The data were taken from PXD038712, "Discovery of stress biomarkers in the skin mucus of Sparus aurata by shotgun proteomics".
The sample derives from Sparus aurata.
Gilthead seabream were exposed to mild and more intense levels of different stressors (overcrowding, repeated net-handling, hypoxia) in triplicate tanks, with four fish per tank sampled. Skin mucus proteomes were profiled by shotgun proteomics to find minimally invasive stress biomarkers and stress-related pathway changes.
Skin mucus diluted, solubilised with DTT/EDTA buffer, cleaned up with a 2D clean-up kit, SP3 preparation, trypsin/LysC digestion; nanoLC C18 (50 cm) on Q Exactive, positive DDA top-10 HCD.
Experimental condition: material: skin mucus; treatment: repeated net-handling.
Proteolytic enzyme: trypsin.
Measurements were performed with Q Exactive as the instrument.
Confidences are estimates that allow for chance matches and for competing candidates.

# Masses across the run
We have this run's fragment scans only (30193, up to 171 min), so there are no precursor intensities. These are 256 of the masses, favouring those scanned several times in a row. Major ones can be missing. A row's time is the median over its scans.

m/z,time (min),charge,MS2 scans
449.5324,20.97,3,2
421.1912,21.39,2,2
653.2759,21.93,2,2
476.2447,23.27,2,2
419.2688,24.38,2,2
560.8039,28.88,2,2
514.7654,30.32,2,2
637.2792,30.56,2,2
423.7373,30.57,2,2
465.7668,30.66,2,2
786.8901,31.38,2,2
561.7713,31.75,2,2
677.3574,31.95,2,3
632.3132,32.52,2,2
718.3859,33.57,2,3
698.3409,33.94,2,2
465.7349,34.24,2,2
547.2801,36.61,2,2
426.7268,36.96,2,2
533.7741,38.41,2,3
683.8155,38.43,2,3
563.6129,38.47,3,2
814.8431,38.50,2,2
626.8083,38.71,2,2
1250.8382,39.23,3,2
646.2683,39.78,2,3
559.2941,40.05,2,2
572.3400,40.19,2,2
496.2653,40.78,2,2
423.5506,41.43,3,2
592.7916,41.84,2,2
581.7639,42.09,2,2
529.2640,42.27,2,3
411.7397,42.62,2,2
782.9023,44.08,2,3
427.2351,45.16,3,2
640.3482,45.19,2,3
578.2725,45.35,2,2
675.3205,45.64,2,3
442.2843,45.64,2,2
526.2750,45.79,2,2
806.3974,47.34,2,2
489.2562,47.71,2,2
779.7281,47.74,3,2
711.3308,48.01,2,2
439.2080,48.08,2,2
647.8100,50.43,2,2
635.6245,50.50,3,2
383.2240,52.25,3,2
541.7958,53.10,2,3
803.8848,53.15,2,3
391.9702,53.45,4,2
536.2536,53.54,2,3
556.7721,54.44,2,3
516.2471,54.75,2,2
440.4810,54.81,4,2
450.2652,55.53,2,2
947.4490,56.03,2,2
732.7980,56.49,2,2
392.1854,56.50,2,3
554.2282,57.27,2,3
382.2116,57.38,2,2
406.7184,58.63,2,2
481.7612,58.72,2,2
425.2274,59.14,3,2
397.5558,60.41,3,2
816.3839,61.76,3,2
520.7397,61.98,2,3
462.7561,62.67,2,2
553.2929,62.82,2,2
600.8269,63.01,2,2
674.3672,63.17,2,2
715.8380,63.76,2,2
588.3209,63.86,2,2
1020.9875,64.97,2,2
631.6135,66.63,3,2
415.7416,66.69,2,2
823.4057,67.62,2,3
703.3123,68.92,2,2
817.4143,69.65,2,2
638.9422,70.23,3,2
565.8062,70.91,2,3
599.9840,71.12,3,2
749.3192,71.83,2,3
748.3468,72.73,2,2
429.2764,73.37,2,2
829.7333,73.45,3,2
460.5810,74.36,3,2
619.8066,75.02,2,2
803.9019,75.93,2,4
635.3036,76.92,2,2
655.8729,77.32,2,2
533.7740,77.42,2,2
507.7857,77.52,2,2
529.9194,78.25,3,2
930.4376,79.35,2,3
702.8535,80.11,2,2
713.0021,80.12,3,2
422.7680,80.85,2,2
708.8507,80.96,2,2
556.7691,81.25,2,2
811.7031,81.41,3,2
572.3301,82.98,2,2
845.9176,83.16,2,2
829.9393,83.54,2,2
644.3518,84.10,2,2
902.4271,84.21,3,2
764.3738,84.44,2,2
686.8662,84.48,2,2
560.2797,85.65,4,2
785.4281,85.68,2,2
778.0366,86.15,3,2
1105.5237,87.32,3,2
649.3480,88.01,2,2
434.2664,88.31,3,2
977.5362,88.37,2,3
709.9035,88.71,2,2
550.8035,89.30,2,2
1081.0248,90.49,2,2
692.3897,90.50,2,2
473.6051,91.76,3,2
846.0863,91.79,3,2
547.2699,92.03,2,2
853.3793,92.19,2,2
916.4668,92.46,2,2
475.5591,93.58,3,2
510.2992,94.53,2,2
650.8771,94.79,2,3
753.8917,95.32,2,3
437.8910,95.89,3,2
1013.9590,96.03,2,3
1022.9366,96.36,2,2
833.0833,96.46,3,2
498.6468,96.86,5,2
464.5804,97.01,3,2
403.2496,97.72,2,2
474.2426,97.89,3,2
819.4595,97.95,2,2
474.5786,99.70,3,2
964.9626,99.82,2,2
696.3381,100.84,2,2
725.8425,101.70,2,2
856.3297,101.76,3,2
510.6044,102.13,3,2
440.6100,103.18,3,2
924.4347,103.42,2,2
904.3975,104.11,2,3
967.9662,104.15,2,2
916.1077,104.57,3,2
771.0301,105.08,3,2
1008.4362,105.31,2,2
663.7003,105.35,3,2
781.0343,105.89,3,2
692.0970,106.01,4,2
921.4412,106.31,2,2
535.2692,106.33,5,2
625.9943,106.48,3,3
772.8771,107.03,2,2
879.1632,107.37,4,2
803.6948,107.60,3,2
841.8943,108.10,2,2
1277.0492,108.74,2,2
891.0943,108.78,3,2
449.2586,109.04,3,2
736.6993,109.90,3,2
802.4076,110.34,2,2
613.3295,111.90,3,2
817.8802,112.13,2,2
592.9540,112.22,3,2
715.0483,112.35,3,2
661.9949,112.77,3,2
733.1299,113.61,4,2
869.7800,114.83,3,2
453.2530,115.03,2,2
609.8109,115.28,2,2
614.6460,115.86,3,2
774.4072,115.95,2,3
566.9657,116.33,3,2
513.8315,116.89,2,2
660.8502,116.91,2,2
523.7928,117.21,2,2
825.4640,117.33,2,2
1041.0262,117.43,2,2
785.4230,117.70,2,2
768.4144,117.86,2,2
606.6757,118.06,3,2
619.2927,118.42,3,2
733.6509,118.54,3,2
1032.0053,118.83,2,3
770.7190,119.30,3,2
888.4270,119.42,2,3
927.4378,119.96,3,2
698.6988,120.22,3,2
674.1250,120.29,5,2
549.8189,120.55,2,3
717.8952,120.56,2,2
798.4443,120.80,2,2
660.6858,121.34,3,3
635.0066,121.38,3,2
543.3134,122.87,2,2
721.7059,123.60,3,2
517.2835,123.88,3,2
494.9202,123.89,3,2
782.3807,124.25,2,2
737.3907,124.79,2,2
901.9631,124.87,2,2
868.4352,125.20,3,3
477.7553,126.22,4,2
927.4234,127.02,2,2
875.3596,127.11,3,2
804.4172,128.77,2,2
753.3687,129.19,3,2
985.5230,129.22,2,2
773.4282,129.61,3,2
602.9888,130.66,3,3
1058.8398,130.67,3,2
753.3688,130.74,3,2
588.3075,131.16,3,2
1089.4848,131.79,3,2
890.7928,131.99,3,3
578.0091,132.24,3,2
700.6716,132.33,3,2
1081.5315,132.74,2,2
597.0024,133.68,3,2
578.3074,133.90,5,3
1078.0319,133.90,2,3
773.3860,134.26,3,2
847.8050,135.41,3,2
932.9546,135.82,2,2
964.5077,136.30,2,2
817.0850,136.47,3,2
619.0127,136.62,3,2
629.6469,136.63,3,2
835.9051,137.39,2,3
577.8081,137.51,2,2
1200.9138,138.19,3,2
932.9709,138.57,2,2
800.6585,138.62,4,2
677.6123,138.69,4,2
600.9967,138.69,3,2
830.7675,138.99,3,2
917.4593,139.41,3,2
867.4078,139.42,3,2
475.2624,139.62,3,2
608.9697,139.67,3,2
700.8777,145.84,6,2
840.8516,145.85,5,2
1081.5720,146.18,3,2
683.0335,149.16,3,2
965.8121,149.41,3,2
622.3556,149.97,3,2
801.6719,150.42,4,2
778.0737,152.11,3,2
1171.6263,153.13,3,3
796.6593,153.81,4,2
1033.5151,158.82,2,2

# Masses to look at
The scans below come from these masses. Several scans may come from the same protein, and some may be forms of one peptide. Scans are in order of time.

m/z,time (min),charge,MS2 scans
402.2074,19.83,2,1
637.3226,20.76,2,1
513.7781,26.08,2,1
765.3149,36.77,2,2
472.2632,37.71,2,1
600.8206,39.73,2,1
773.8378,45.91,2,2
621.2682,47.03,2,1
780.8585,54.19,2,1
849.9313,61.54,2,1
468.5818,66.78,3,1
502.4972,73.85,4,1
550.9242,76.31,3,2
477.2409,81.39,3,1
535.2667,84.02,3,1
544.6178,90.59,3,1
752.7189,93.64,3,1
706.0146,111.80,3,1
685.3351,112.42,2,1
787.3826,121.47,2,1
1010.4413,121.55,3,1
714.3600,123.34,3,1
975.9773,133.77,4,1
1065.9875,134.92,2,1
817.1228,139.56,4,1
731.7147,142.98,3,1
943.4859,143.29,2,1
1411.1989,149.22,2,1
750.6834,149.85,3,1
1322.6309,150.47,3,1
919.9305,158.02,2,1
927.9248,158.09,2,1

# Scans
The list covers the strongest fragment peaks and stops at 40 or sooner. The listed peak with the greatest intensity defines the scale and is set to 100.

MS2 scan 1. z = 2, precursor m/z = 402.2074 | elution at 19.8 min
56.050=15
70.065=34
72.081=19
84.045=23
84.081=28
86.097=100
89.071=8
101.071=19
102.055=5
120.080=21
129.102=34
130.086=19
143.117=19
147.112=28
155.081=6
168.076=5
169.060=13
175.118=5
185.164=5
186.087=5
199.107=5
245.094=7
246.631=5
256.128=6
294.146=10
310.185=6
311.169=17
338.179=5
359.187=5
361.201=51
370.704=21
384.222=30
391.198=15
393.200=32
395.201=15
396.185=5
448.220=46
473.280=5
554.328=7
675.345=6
Peptide call: QGGLGPM(ox)K - 99%
What each peak is:
* 147.112 = y1
* 294.146 = y2
* 391.198 = y3
* 448.220 = y4
* 675.345 = y7
* 338.179 = y7++
* 186.087 = b2
* 129.102 = y1-H2O
* 130.086 = y1-NH3
* 384.222 = y4-CH4SO
* 554.328 = y6-CH4SO
* 168.076 = b2-H2O
* 169.060 = b2-NH3
* 395.201 = b5-H2O
* 396.185 = b5-NH3
* 101.071 = a1
* 393.200 = precursor-H2O++
* 155.081 = int(GP)
* 245.094 = int(PM(ox))
* 70.065 = immonium P
* 84.045 = immonium Q-NH3
* 84.081 = immonium K-NH3
* 86.097 = immonium L/I

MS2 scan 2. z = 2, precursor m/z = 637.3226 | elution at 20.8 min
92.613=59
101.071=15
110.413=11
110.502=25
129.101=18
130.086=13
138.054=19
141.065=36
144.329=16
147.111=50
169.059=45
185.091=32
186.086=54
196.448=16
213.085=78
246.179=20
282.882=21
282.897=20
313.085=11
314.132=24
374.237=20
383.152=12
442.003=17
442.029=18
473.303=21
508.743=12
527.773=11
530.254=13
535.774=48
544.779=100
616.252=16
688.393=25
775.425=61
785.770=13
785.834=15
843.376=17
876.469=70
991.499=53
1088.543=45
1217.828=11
Peptide call: ANPDTSSQVQVK - 99%
What each peak is:
* 147.111 = y1
* 246.179 = y2
* 374.237 = y3
* 473.303 = y4
* 688.393 = y6
* 775.425 = y7
* 876.469 = y8
* 991.499 = y9
* 1088.543 = y10
* 544.779 = y10++
* 186.086 = b2
* 129.101 = y1-H2O
* 130.086 = y1-NH3
* 535.774 = y10-H2O++
* 169.059 = b2-NH3
* 185.091 = int(PD-CO)
* 213.085 = int(PD)
* 314.132 = int(PDT)
* 616.252 = int(PDTSSQ)
* 101.071 = immonium Q

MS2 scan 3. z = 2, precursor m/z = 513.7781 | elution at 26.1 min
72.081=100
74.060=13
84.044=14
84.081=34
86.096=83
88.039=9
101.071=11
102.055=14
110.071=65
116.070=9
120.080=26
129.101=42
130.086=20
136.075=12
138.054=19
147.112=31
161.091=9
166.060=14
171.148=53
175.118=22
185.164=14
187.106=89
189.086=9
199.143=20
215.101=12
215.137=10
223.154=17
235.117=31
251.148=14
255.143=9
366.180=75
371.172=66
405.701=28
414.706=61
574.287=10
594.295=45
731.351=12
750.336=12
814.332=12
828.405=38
Peptide call: VVPHGQSFR - 99%
What each peak is:
* 175.118 = y1
* 594.295 = y5
* 731.351 = y6
* 366.180 = y6++
* 828.405 = y7
* 414.706 = y7++
* 199.143 = b2
* 405.701 = y7-H2O++
* 171.148 = a2
* 235.117 = int(PH)
* 72.081 = immonium V
* 84.044 = immonium Q-NH3
* 101.071 = immonium Q
* 110.071 = immonium H
* 120.080 = immonium F

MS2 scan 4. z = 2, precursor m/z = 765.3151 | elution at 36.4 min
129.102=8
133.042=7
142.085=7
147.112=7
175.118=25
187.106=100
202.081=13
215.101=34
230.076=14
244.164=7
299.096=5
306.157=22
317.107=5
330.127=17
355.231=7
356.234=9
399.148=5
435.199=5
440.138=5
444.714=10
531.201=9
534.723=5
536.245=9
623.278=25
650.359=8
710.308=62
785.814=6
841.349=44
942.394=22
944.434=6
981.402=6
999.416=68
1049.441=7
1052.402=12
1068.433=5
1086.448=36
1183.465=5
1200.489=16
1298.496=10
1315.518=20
Peptide call: DVDNSGTMSSTEMR - 99%
What each peak is:
* 175.118 = y1
* 306.157 = y2
* 435.199 = y3
* 536.245 = y4
* 623.278 = y5
* 710.308 = y6
* 841.349 = y7
* 942.394 = y8
* 999.416 = y9
* 1086.448 = y10
* 1200.489 = y11
* 1315.518 = y12
* 215.101 = b2
* 330.127 = b3
* 531.201 = b5
* 981.402 = y9-H2O
* 1068.433 = y10-H2O
* 534.723 = y10-H2O++
* 1183.465 = y11-NH3
* 1298.496 = y12-NH3
* 187.106 = a2
* 202.081 = int(NS)
* 230.076 = int(DN)
* 299.096 = int(DNS-H2O)
* 317.107 = int(DNS)

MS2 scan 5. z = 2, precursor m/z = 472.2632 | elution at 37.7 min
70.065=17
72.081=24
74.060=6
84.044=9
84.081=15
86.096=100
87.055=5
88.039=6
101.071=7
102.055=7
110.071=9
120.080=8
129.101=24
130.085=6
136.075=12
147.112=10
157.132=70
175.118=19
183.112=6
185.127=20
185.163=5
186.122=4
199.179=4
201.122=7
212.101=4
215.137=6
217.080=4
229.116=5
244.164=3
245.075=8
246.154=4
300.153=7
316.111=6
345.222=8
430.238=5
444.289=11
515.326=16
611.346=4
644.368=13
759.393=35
Peptide call: ALDEAVVAR - 99%
What each peak is:
* 175.118 = y1
* 246.154 = y2
* 345.222 = y3
* 444.289 = y4
* 515.326 = y5
* 644.368 = y6
* 759.393 = y7
* 185.127 = b2
* 300.153 = b3
* 157.132 = a2
* 201.122 = int(LD-CO)
* 217.080 = int(DE-CO)
* 229.116 = int(LD)
* 245.075 = int(DE)
* 316.111 = int(DEA)
* 72.081 = immonium V
* 84.044 = immonium E-H2O
* 86.096 = immonium L/I
* 88.039 = immonium D
* 102.055 = immonium E

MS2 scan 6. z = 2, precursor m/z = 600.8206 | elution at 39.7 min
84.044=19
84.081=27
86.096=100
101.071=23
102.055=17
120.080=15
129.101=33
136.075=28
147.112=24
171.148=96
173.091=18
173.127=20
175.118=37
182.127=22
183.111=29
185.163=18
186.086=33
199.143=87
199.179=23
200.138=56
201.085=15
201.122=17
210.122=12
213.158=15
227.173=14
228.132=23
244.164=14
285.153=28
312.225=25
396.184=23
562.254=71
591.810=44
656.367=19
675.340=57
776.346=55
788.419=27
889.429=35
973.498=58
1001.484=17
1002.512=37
Peptide call: QVGQILGSNER - 99%
What each peak is:
* 175.118 = y1
* 562.254 = y5
* 675.340 = y6
* 788.419 = y7
* 973.498 = y9
* 228.132 = b2
* 285.153 = b3
* 210.122 = b2-H2O
* 396.184 = b4-NH3
* 101.071 = a1
* 200.138 = a2
* 591.810 = precursor-H2O++
* 186.086 = int(GQ)
* 199.179 = int(IL-CO)
* 227.173 = int(IL)
* 84.044 = immonium E-H2O
* 86.096 = immonium L/I
* 102.055 = immonium E

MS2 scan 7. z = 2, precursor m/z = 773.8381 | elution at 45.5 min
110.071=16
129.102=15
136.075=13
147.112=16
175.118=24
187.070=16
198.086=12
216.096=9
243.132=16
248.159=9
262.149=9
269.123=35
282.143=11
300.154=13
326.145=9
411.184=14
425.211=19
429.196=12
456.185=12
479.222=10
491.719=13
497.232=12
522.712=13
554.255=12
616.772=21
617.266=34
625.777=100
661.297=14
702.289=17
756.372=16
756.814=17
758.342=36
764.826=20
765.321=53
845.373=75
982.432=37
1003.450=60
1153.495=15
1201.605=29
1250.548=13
Peptide call: (pyro)-QNAPGNHSGFEYSR - 99%
What each peak is:
* 175.118 = y1
* 262.149 = y2
* 425.211 = y3
* 554.255 = y4
* 758.342 = y6
* 845.373 = y7
* 982.432 = y8
* 491.719 = y8++
* 1153.495 = y10
* 1250.548 = y11
* 625.777 = y11++
* 661.297 = y12++
* 702.289 = b7
* 616.772 = y11-H2O++
* 617.266 = y11-NH3++
* 198.086 = a2
* 269.123 = a3
* 764.826 = precursor-H2O++
* 765.321 = precursor-NH3++
* 110.071 = immonium H
* 136.075 = immonium Y

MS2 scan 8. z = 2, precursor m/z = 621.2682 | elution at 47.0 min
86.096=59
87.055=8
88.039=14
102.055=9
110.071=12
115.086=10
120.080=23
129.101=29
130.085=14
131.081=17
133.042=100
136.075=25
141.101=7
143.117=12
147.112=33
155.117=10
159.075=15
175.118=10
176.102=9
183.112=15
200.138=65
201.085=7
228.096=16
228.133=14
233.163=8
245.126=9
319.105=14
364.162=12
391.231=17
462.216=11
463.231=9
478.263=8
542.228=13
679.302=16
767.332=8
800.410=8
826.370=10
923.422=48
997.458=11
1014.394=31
Peptide call: SAC(cam)PFSEVGC(cam)K - 99%
What each peak is:
* 147.112 = y1
* 364.162 = y3
* 463.231 = y4
* 679.302 = y6
* 826.370 = y7
* 923.422 = y8
* 462.216 = y8++
* 542.228 = y9++
* 159.075 = b2
* 319.105 = b3
* 129.101 = y1-H2O
* 130.085 = y1-NH3
* 131.081 = a2
* 102.055 = immonium E
* 120.080 = immonium F
* 133.042 = immonium C(cam)

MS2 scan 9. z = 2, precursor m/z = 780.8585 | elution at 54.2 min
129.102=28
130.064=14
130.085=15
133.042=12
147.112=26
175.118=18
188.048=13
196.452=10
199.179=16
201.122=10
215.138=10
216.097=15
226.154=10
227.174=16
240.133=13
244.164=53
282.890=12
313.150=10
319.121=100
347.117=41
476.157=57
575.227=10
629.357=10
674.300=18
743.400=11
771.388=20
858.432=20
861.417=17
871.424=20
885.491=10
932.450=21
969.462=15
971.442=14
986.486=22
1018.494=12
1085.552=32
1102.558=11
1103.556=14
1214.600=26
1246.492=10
Peptide call: C(cam)WEVQDNGQTVPK - 99%
What each peak is:
* 147.112 = y1
* 244.164 = y2
* 629.357 = y6
* 743.400 = y7
* 858.432 = y8
* 986.486 = y9
* 1085.552 = y10
* 1214.600 = y11
* 347.117 = b2
* 476.157 = b3
* 575.227 = b4
* 129.102 = y1-H2O
* 130.085 = y1-NH3
* 226.154 = y2-H2O
* 969.462 = y9-NH3
* 133.042 = a1
* 319.121 = a2
* 201.122 = int(TV)

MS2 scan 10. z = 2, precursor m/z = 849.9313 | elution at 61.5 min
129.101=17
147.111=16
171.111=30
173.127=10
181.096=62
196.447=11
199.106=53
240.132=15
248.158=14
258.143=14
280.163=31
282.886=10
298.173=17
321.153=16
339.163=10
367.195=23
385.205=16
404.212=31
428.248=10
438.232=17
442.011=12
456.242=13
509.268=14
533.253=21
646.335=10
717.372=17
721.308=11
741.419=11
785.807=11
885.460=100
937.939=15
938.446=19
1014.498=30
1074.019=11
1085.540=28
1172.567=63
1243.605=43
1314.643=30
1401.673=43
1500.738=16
Peptide call: PTVSAASAEPAALEGAEK - 99%
What each peak is:
* 147.111 = y1
* 404.212 = y4
* 533.253 = y5
* 646.335 = y6
* 717.372 = y7
* 885.460 = y9
* 1014.498 = y10
* 1085.540 = y11
* 1172.567 = y12
* 1243.605 = y13
* 1314.643 = y14
* 1401.673 = y15
* 1500.738 = y16
* 199.106 = b2
* 298.173 = b3
* 385.205 = b4
* 456.242 = b5
* 129.101 = y1-H2O
* 258.143 = y2-H2O
* 181.096 = b2-H2O
* 280.163 = b3-H2O
* 367.195 = b4-H2O
* 438.232 = b5-H2O
* 509.268 = b6-H2O
* 171.111 = a2
* 428.248 = a5
* 240.132 = int(PAA)

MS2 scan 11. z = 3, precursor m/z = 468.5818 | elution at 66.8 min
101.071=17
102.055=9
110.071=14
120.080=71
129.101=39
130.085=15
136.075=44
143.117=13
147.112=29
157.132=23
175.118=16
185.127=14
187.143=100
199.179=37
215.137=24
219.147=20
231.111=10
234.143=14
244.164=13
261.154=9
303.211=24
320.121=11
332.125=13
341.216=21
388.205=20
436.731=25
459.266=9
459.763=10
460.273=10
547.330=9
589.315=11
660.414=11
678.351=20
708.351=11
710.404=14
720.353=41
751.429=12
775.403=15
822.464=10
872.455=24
Peptide call: VFDGIPPPYDKR - 90%
What each peak is:
* 175.118 = y1
* 303.211 = y2
* 678.351 = y5
* 775.403 = y6
* 388.205 = y6++
* 872.455 = y7
* 436.731 = y7++
* 219.147 = a2
* 320.121 = int(FDG)
* 120.080 = immonium F
* 136.075 = immonium Y

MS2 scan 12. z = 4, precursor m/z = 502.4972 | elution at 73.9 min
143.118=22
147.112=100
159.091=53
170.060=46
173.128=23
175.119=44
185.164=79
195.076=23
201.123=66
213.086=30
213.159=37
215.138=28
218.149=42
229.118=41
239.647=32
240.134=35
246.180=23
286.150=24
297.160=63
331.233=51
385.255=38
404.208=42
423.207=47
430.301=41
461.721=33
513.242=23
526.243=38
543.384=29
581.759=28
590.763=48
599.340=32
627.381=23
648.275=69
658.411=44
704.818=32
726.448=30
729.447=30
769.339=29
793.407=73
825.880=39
Peptide call: VEKIEIDEEDVDDRFR - 99%
What each peak is:
* 175.119 = y1
* 239.647 = y3++
* 297.160 = y4++
* 404.208 = y6++
* 461.721 = y7++
* 526.243 = y8++
* 590.763 = y9++
* 648.275 = y10++
* 704.818 = y11++
* 769.339 = y12++
* 825.880 = y13++
* 229.118 = b2
* 599.340 = b5
* 581.759 = y9-H2O++
* 201.123 = a2

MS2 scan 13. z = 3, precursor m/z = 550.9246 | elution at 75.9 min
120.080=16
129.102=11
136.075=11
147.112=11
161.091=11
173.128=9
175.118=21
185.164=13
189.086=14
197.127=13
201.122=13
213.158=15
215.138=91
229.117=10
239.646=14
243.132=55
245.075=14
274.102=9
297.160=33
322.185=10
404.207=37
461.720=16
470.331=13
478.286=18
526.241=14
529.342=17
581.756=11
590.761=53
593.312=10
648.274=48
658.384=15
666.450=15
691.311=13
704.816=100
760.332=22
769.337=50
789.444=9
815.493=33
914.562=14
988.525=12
Relative to scan 12, the neutral mass is about 356.21 Da lighter. Recurring here: that scan's y4++, y6++, y7++, y8++, y9++, y10++, y11++ and y12++. Shifted by that mass: that scan's b5 to 243.132 (b2 here).
Peptide call: IEIDEEDVDDRFR - 99%
What each peak is:
* 175.118 = y1
* 322.185 = y2
* 478.286 = y3
* 239.646 = y3++
* 593.312 = y4
* 297.160 = y4++
* 404.207 = y6++
* 461.720 = y7++
* 526.241 = y8++
* 590.761 = y9++
* 648.274 = y10++
* 704.816 = y11++
* 769.337 = y12++
* 243.132 = b2
* 691.311 = y5-NH3
* 581.756 = y9-H2O++
* 760.332 = y12-H2O++
* 215.138 = a2
* 201.122 = int(ID-CO)
* 229.117 = int(ID)
* 245.075 = int(DE)
* 120.080 = immonium F

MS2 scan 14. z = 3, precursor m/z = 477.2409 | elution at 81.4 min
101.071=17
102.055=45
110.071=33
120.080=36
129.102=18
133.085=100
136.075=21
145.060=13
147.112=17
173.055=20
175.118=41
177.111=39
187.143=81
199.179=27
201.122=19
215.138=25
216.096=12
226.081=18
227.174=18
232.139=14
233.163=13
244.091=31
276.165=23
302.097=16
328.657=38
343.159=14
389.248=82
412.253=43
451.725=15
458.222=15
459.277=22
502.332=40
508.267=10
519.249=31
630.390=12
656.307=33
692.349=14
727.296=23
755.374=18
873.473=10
Peptide call: DGELLFVHSAEGR - 99%
What each peak is:
* 175.118 = y1
* 232.139 = y2
* 519.249 = y5
* 656.307 = y6
* 328.657 = y6++
* 755.374 = y7
* 451.725 = y8++
* 508.267 = y9++
* 173.055 = b2
* 302.097 = b3
* 145.060 = a2
* 102.055 = immonium E
* 110.071 = immonium H
* 120.080 = immonium F

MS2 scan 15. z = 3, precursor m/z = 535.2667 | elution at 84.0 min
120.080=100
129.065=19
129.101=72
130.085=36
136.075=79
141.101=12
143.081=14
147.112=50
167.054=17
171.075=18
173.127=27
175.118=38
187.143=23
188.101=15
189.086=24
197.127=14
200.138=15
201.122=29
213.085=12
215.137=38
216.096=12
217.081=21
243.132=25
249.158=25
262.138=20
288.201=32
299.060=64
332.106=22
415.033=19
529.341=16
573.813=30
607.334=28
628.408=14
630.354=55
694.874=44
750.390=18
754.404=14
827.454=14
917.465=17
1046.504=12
Peptide call: LSEDLEYHELLDK - 99%
What each peak is:
* 147.112 = y1
* 262.138 = y2
* 754.404 = y6
* 917.465 = y7
* 1046.504 = y8
* 201.122 = b2
* 129.101 = y1-H2O
* 130.085 = y1-NH3
* 173.127 = a2
* 332.106 = int(SED)
* 136.075 = immonium Y

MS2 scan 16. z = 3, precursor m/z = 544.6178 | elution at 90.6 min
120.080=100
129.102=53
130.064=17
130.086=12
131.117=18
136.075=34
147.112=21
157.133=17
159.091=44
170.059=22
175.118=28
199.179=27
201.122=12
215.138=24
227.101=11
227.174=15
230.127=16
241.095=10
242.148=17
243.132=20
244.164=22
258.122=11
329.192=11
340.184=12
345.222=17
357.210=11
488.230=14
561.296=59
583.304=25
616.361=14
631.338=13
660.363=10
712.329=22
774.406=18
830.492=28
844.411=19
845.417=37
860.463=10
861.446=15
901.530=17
Peptide call: KDPELFQNVSEGLR - 90%
What each peak is:
* 175.118 = y1
* 345.222 = y3
* 561.296 = y5
* 660.363 = y6
* 774.406 = y7
* 583.304 = b5
* 227.101 = b2-NH3
* 340.184 = int(PEL)
* 120.080 = immonium F

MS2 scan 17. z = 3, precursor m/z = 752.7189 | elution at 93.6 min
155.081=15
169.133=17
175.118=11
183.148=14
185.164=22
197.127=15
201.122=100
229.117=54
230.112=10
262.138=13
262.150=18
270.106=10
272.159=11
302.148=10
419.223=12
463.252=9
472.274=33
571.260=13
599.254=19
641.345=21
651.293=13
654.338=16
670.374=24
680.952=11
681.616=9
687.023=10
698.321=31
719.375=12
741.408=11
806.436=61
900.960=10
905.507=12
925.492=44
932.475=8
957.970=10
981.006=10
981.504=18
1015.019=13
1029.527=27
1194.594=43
Peptide call: DIIDTQTFKPGDPSAPTPIDK - 90%
What each peak is:
* 262.138 = y2
* 472.274 = y4
* 670.374 = y6
* 741.408 = y7
* 925.492 = y9
* 463.252 = y9++
* 1194.594 = y12
* 957.970 = y18++
* 229.117 = b2
* 201.122 = a2
* 155.081 = int(PG)
* 230.112 = int(TQ)
* 270.106 = int(PGD)

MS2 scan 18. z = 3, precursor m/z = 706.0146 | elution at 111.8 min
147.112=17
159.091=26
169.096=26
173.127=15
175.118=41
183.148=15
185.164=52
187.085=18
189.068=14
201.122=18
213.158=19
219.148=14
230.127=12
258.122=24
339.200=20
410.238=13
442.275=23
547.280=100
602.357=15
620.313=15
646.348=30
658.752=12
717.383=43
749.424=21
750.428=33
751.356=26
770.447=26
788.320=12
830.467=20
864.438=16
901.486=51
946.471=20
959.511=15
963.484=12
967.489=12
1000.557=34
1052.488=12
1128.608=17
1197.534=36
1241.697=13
Peptide call: AWADTQDLQQELAVPSSTR - 90%
What each peak is:
* 175.118 = y1
* 547.280 = y5
* 646.348 = y6
* 717.383 = y7
* 830.467 = y8
* 959.511 = y9
* 258.122 = b2
* 788.320 = b7
* 230.127 = a2
* 159.091 = immonium W

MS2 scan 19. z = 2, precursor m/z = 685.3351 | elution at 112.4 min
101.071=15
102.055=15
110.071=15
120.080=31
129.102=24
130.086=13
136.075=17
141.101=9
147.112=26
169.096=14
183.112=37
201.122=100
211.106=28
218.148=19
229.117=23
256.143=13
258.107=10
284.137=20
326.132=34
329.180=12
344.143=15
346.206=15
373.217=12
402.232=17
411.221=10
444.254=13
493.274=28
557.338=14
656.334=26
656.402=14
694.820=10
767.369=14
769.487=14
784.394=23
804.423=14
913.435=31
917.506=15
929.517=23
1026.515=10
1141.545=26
Peptide call: EVDLEQYFQAK - 99%
What each peak is:
* 147.112 = y1
* 218.148 = y2
* 346.206 = y3
* 493.274 = y4
* 656.334 = y5
* 784.394 = y6
* 913.435 = y7
* 1026.515 = y8
* 1141.545 = y9
* 229.117 = b2
* 344.143 = b3
* 129.102 = y1-H2O
* 130.086 = y1-NH3
* 329.180 = y3-NH3
* 767.369 = y6-NH3
* 211.106 = b2-H2O
* 326.132 = b3-H2O
* 102.055 = a1
* 201.122 = a2
* 258.107 = int(EQ)
* 101.071 = immonium Q
* 120.080 = immonium F
* 136.075 = immonium Y
Likely also present: GDGPIC(cam)LVLAPTR/2 at m/z 684.87, with y3 373.217, y4 444.254, y5 557.338, y6 656.402, y7 769.487, y8 929.517

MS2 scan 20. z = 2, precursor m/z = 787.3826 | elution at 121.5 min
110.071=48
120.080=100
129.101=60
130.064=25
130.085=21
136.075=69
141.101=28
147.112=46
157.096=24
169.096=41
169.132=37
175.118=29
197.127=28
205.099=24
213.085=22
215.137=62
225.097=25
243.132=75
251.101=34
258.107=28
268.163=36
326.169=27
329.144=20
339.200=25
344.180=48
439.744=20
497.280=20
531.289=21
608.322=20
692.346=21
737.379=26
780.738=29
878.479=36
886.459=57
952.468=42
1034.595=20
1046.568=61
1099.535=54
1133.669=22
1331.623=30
Peptide call: LETMFNTFNTLDK - 99%
What each peak is:
* 147.112 = y1
* 737.379 = y6
* 952.468 = y8
* 1099.535 = y9
* 1331.623 = y11
* 243.132 = b2
* 344.180 = b3
* 129.101 = y1-H2O
* 130.085 = y1-NH3
* 326.169 = b3-H2O
* 215.137 = a2
* 120.080 = immonium F

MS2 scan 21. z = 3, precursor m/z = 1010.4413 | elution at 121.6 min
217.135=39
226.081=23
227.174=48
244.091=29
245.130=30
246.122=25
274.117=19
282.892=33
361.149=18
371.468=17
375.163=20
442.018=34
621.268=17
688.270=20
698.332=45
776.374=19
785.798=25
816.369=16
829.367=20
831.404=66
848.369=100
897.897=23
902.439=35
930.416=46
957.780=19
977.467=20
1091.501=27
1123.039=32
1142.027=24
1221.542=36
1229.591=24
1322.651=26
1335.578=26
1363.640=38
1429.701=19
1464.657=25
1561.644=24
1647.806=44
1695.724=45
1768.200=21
Peptide call: unassigned

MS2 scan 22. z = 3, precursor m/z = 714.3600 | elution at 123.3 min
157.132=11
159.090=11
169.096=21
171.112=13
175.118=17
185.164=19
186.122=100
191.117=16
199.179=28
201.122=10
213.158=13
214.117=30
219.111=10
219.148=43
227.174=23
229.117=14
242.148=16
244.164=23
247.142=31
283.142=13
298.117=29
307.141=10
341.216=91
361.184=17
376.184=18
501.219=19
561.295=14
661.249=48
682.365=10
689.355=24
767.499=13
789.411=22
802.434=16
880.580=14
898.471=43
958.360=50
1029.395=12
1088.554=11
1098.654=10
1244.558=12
Peptide call: LVDNFQHEENLLQEVASR - 90%
What each peak is:
* 175.118 = y1
* 561.295 = y5
* 689.355 = y6
* 802.434 = y7
* 213.158 = b2
* 185.164 = a2

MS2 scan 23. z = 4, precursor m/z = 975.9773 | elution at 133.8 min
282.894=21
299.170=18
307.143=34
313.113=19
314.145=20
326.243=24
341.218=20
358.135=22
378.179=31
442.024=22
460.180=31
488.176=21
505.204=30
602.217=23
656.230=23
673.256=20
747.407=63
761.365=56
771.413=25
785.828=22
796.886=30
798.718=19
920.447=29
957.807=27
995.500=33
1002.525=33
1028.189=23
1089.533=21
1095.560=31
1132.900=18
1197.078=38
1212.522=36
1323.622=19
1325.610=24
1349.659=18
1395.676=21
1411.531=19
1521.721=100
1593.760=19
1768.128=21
Peptide call: GADNFNAQVIILN(deam)HPGQINAGYAPVLDC(cam)HTAHIAC(cam)K - 40%; else GADNFN(deam)AQVIILNHPGQINAGYAPVLDC(cam)HTAHIAC(cam)K - 15%; else GADNFNAQVIILNHPGQINAGYAPVLDC(cam)HTAHIAC(cam)K via the M+1 peak - 10%; else GADNFNAQ(deam)VIILNHPGQINAGYAPVLDC(cam)HTAHIAC(cam)K - 10%
What each peak is (first sequence):
* 307.143 = y2
* 378.179 = y3
* 1212.522 = y10
* 1325.610 = y11
* 1521.721 = y13
* 761.365 = y13++
* 796.886 = y14++
* 1197.078 = y22++
* 957.807 = y26+++
* 995.500 = y27+++
* 1132.900 = y31+++
* 358.135 = b4
* 505.204 = b5
* 920.447 = y8-NH3
* 488.176 = b5-NH3
* 602.217 = b6-NH3
* 673.256 = b7-NH3
* 299.170 = int(AQV)
* 314.145 = int(NAQ)
* 326.243 = int(VII)
* 341.218 = int(QVI)

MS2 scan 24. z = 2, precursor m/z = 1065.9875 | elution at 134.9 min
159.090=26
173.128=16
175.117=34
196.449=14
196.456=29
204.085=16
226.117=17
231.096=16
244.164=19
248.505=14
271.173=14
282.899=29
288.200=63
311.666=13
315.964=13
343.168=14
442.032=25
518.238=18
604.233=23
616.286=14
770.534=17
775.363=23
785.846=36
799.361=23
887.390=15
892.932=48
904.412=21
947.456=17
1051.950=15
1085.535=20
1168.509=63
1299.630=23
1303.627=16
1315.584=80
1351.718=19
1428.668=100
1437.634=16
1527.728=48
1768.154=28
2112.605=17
Peptide call: SDTNWVLFTYEGNSNDIR - 90%
What each peak is:
* 175.117 = y1
* 288.200 = y2
* 775.363 = y7
* 904.412 = y8
* 1168.509 = y10
* 1315.584 = y11
* 1428.668 = y12
* 1527.728 = y13
* 604.233 = b5
* 271.173 = y2-NH3
* 887.390 = y8-NH3
* 799.361 = b7-NH3
* 159.090 = immonium W

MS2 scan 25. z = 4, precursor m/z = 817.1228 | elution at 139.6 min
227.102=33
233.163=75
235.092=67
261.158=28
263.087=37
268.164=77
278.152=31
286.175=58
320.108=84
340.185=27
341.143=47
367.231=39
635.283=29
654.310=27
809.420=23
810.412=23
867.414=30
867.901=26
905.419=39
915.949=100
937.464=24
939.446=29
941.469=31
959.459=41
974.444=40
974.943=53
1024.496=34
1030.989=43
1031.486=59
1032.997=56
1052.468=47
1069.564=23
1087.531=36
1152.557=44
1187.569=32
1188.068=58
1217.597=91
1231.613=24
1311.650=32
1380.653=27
Peptide call: MMGMTPNEAELIDVESHYPTDRIPMEMK - 90%
What each peak is:
* 278.152 = y2
* 635.283 = y5
* 1217.597 = y10
* 1380.653 = y11
* 974.444 = y16++
* 1030.989 = y17++
* 1087.531 = y18++
* 1187.569 = y20++
* 905.419 = y23+++
* 263.087 = b2
* 320.108 = b3
* 235.092 = a2
* 341.143 = int(PNE)
* 654.310 = int(PNEAEL)
* 974.943 = y16++ 13C
* 1031.486 = y17++ 13C
* 1188.068 = y20++ 13C

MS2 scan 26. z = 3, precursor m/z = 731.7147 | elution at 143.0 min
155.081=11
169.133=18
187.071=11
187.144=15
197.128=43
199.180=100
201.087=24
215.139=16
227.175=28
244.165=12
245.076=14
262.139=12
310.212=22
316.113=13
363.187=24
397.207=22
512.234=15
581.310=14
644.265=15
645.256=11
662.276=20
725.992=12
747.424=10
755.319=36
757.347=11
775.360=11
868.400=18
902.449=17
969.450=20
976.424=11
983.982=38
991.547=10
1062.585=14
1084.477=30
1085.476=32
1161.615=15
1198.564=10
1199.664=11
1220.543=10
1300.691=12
Peptide call: LIYGDSLMTHAMILTAVTDK - 90%
What each peak is:
* 262.139 = y2
* 363.187 = y3
* 747.424 = y7
* 991.547 = y9
* 1062.585 = y10
* 1300.691 = y12
* 902.449 = y17++
* 983.982 = y18++
* 227.175 = b2
* 199.180 = a2

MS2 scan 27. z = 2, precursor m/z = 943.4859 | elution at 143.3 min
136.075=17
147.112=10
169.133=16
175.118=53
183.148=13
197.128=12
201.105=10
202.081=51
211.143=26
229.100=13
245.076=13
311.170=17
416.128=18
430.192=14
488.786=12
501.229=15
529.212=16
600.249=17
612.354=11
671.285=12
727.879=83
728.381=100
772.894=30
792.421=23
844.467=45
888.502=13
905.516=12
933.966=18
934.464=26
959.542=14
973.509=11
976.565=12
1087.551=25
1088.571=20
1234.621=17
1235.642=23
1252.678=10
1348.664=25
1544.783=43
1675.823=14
Peptide call: IPMPVNFNEPLSMLQR - 70%; else IPMPVNFNEPISMLQR - 30%
What each peak is (first sequence):
* 175.118 = y1
* 844.467 = y7
* 973.509 = y8
* 1087.551 = y9
* 1234.621 = y10
* 1348.664 = y11
* 1544.783 = y13
* 772.894 = y13++
* 1675.823 = y14
* 211.143 = b2
* 183.148 = a2
* 311.170 = int(PVN)

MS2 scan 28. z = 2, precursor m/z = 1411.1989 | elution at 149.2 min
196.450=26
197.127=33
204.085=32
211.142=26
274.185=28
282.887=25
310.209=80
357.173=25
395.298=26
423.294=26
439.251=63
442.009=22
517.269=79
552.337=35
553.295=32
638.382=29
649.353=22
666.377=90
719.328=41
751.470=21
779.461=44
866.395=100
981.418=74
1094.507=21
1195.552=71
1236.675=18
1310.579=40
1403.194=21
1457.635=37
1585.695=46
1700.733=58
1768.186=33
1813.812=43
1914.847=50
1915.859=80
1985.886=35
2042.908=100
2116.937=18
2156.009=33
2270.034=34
Peptide call: IPVLENLGATLDQFDTIDFSDNEVR - 99%
What each peak is:
* 274.185 = y2
* 517.269 = y4
* 719.328 = y6
* 866.395 = y7
* 981.418 = y8
* 1094.507 = y9
* 1195.552 = y10
* 1310.579 = y11
* 1457.635 = y12
* 1585.695 = y13
* 1700.733 = y14
* 1813.812 = y15
* 1914.847 = y16
* 1985.886 = y17
* 2042.908 = y18
* 2156.009 = y19
* 2270.034 = y20
* 211.142 = b2
* 310.209 = b3
* 423.294 = b4
* 552.337 = b5
* 666.377 = b6
* 779.461 = b7
* 1236.675 = b12
* 649.353 = b6-NH3
* 395.298 = a4
* 638.382 = a6
* 751.470 = a7
* 197.127 = int(PV)
* 357.173 = int(LEN)
* 439.251 = int(PVLE)
* 553.295 = int(PVLEN)
* 1915.859 = y16 13C

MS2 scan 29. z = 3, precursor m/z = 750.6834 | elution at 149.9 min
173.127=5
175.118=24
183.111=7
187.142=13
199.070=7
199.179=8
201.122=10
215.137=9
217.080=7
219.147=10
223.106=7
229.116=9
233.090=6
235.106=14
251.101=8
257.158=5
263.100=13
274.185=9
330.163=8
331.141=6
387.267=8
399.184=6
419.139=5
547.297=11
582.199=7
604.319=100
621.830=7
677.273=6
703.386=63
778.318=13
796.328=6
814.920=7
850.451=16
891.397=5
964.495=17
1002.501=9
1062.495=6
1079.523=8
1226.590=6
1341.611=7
Peptide call: YSESDLTIDFDNFVGC(cam)LVR - 99%
What each peak is:
* 175.118 = y1
* 274.185 = y2
* 387.267 = y3
* 547.297 = y4
* 604.319 = y5
* 703.386 = y6
* 850.451 = y7
* 964.495 = y8
* 1079.523 = y9
* 1226.590 = y10
* 1341.611 = y11
* 251.101 = b2
* 582.199 = b5
* 796.328 = b7
* 257.158 = y2-NH3
* 1062.495 = y9-NH3
* 233.090 = b2-H2O
* 677.273 = b6-H2O
* 778.318 = b7-H2O
* 891.397 = b8-H2O
* 223.106 = a2
* 187.142 = int(LT-CO)
* 199.070 = int(SE-H2O)
* 201.122 = int(DL-CO)
* 215.137 = int(LT)
* 217.080 = int(SE)
* 229.116 = int(DL)
* 235.106 = int(DF-CO)
* 263.100 = int(DF)
* 330.163 = int(DLT)
* 331.141 = int(GC(cam)L)
* 419.139 = int(SESD)

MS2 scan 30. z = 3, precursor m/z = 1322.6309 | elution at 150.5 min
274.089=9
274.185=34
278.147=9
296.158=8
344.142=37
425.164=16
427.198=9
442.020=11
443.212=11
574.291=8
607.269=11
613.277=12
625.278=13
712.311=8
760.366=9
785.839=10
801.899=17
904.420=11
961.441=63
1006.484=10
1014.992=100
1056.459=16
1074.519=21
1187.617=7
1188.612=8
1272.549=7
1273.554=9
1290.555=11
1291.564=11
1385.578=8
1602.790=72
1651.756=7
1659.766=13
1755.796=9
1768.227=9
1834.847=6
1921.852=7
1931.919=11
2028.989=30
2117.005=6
Peptide call: DVEVTSP(ox)PDDSISC(cam)LAFSPPTMPGNFLIGGSWANDVR via the M+1 peak - 45%; else DVEVTSPP(ox)DDSISC(cam)LAFSPPTMPGNFLIGGSWANDVR via the M+1 peak - 45%
What each peak is (first sequence):
* 274.185 = y2
* 574.291 = y5
* 760.366 = y6
* 904.420 = y8
* 961.441 = y9
* 1074.519 = y10
* 1187.617 = y11
* 1602.790 = y15
* 801.899 = y15++
* 1931.919 = y18
* 2028.989 = y19
* 1014.992 = y19++
* 344.142 = b3
* 443.212 = b4
* 1006.484 = y19-NH3++
* 613.277 = b6-H2O
* 278.147 = int(PPT-H2O)
* 296.158 = int(PPT)
* 427.198 = int(PPTM)
* 1188.612 = y11 13C

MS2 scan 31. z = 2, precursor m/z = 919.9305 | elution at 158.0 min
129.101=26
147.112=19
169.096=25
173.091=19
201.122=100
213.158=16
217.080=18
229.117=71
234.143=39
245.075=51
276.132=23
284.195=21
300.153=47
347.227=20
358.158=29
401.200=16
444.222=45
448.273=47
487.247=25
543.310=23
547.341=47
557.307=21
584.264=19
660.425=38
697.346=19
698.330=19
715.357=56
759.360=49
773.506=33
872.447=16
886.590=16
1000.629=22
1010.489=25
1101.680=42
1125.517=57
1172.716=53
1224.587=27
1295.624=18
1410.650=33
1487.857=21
Peptide call: DELADAVDSMIEEVFR - 90%
What each peak is:
* 1010.489 = y8
* 1125.517 = y9
* 1224.587 = y10
* 1295.624 = y11
* 1410.650 = y12
* 245.075 = b2
* 358.158 = b3
* 217.080 = a2
Likely also present: DIATSNLPAFQLSDIATNLLIVTLSK/3 at m/z 920.18, with y1 147.112, b2 229.117, y2 234.143, b3 300.153, y3 347.227, b4 401.200, y4 448.273, y5 547.341, y6 660.425, b7 715.357, y7 773.506, y8 886.590, y9 1000.629, y10 1101.680, y11 1172.716, y14 1487.857

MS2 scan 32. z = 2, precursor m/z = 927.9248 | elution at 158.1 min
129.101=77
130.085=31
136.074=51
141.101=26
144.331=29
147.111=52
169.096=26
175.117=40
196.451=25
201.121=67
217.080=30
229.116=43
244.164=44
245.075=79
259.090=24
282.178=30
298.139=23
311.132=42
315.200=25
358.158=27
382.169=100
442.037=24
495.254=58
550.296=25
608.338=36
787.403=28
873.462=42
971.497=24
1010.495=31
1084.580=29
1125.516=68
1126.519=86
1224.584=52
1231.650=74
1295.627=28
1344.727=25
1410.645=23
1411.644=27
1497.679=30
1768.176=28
Peptide call: DELADAVDSM(ox)IEEVFR - 90%
What each peak is:
* 175.117 = y1
* 550.296 = y4
* 1497.679 = y13
* 245.075 = b2
* 358.158 = b3
* 217.080 = a2

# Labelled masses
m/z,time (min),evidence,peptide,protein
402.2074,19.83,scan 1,QGGLGPM(ox)K,prdx2
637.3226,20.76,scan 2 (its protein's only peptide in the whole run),ANPDTSSQVQVK,ARID1A (rests on one peptide)
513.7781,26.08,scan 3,VVPHGQSFR,CAPN2
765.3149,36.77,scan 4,DVDNSGTMSSTEMR,CAPN2
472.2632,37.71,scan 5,ALDEAVVAR,cnp
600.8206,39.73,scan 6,QVGQILGSNER,CPS1
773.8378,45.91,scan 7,(pyro)-QNAPGNHSGFEYSR,CTH
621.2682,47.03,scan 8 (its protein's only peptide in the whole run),SAC(cam)PFSEVGC(cam)K,traf2b (rests on one peptide)
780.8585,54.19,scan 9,C(cam)WEVQDNGQTVPK,RAE1
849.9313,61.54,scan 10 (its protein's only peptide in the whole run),PTVSAASAEPAALEGAEK,Cytochrome c oxidase copper chaperone (A0A671UER7) (rests on one peptide)
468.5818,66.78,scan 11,VFDGIPPPYDKR,RPL13A
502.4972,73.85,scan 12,VEKIEIDEEDVDDRFR,CAPN2
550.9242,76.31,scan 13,IEIDEEDVDDRFR,CAPN2
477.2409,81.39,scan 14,DGELLFVHSAEGR,CAPN2
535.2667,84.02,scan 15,LSEDLEYHELLDK,a variant or close relative of OSBP
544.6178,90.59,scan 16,KDPELFQNVSEGLR,EHD1
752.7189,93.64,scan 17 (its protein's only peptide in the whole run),DIIDTQTFKPGDPSAPTPIDK,Ig-like domain-containing protein (A0A671VA98) (rests on one peptide)
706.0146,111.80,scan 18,AWADTQDLQQELAVPSSTR,CPS1
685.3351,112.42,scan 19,EVDLEQYFQAK,cnp
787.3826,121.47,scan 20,LETMFNTFNTLDK,CAPN2
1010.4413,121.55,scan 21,unlabelled,-
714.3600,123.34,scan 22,LVDNFQHEENLLQEVASR,TRIP12
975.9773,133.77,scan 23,GADNFNAQVIILN(deam)HPGQINAGYAPVLDC(cam)HTAHIAC(cam)K (modification uncertain),Elongation factor 1-alpha (A0A671YVJ2)
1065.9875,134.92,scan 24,SDTNWVLFTYEGNSNDIR,Drebrin-like a (A0A671VT34)
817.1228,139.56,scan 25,MMGMTPNEAELIDVESHYPTDRIPMEMK,arhgef1
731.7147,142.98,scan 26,LIYGDSLMTHAMILTAVTDK,BLMH
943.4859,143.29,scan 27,IPMPVNFNEPLSMLQR (I or L uncertain),OSBP
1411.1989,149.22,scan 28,IPVLENLGATLDQFDTIDFSDNEVR,SNRPA1
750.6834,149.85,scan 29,YSESDLTIDFDNFVGC(cam)LVR,CAPN2
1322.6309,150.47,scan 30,DVEVTSP(ox)PDDSISC(cam)LAFSPPTMPGNFLIGGSWANDVR via the M+1 peak (site uncertain),RAE1
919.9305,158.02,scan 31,DELADAVDSMIEEVFR,BLMH
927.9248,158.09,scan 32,DELADAVDSM(ox)IEEVFR,BLMH

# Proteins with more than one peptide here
- Scans 3, 4, 12, 13, 14, 20 and 29: 7 peptides of Calpain-2 catalytic subunit (CAPN2, A0A671TE09). These scans cover residues 124-132, 163-175, 517-532, 612-625 and 647-678 of its 691 residues.
- Scans 5 and 19: 2 peptides of 2',3'-cyclic-nucleotide 3'-phosphodiesterase (cnp, A0A671XM69). These scans cover residues 416-424 and 549-559 of its 734 residues.
- Scans 6 and 18: 2 peptides of Carbamoyl-phosphate synthase [ammonia], mitochondrial (CPS1, A0A671W8B0). These scans cover residues 865-883 and 949-959 of its 1538 residues.
- Scans 9 and 30: 2 peptides of Rae1 protein homolog (RAE1, A0A671TL94). These scans cover residues 31-80 of its 368 residues.
- Scans 15 and 27: 2 peptides of Oxysterol-binding protein (OSBP, A0A671YCF2) or of its close relatives.
- Scans 26, 31 and 32: 2 peptides of Bleomycin hydrolase (BLMH, A0A671WIL6). These scans cover residues 210-225 and 370-389 of its 460 residues.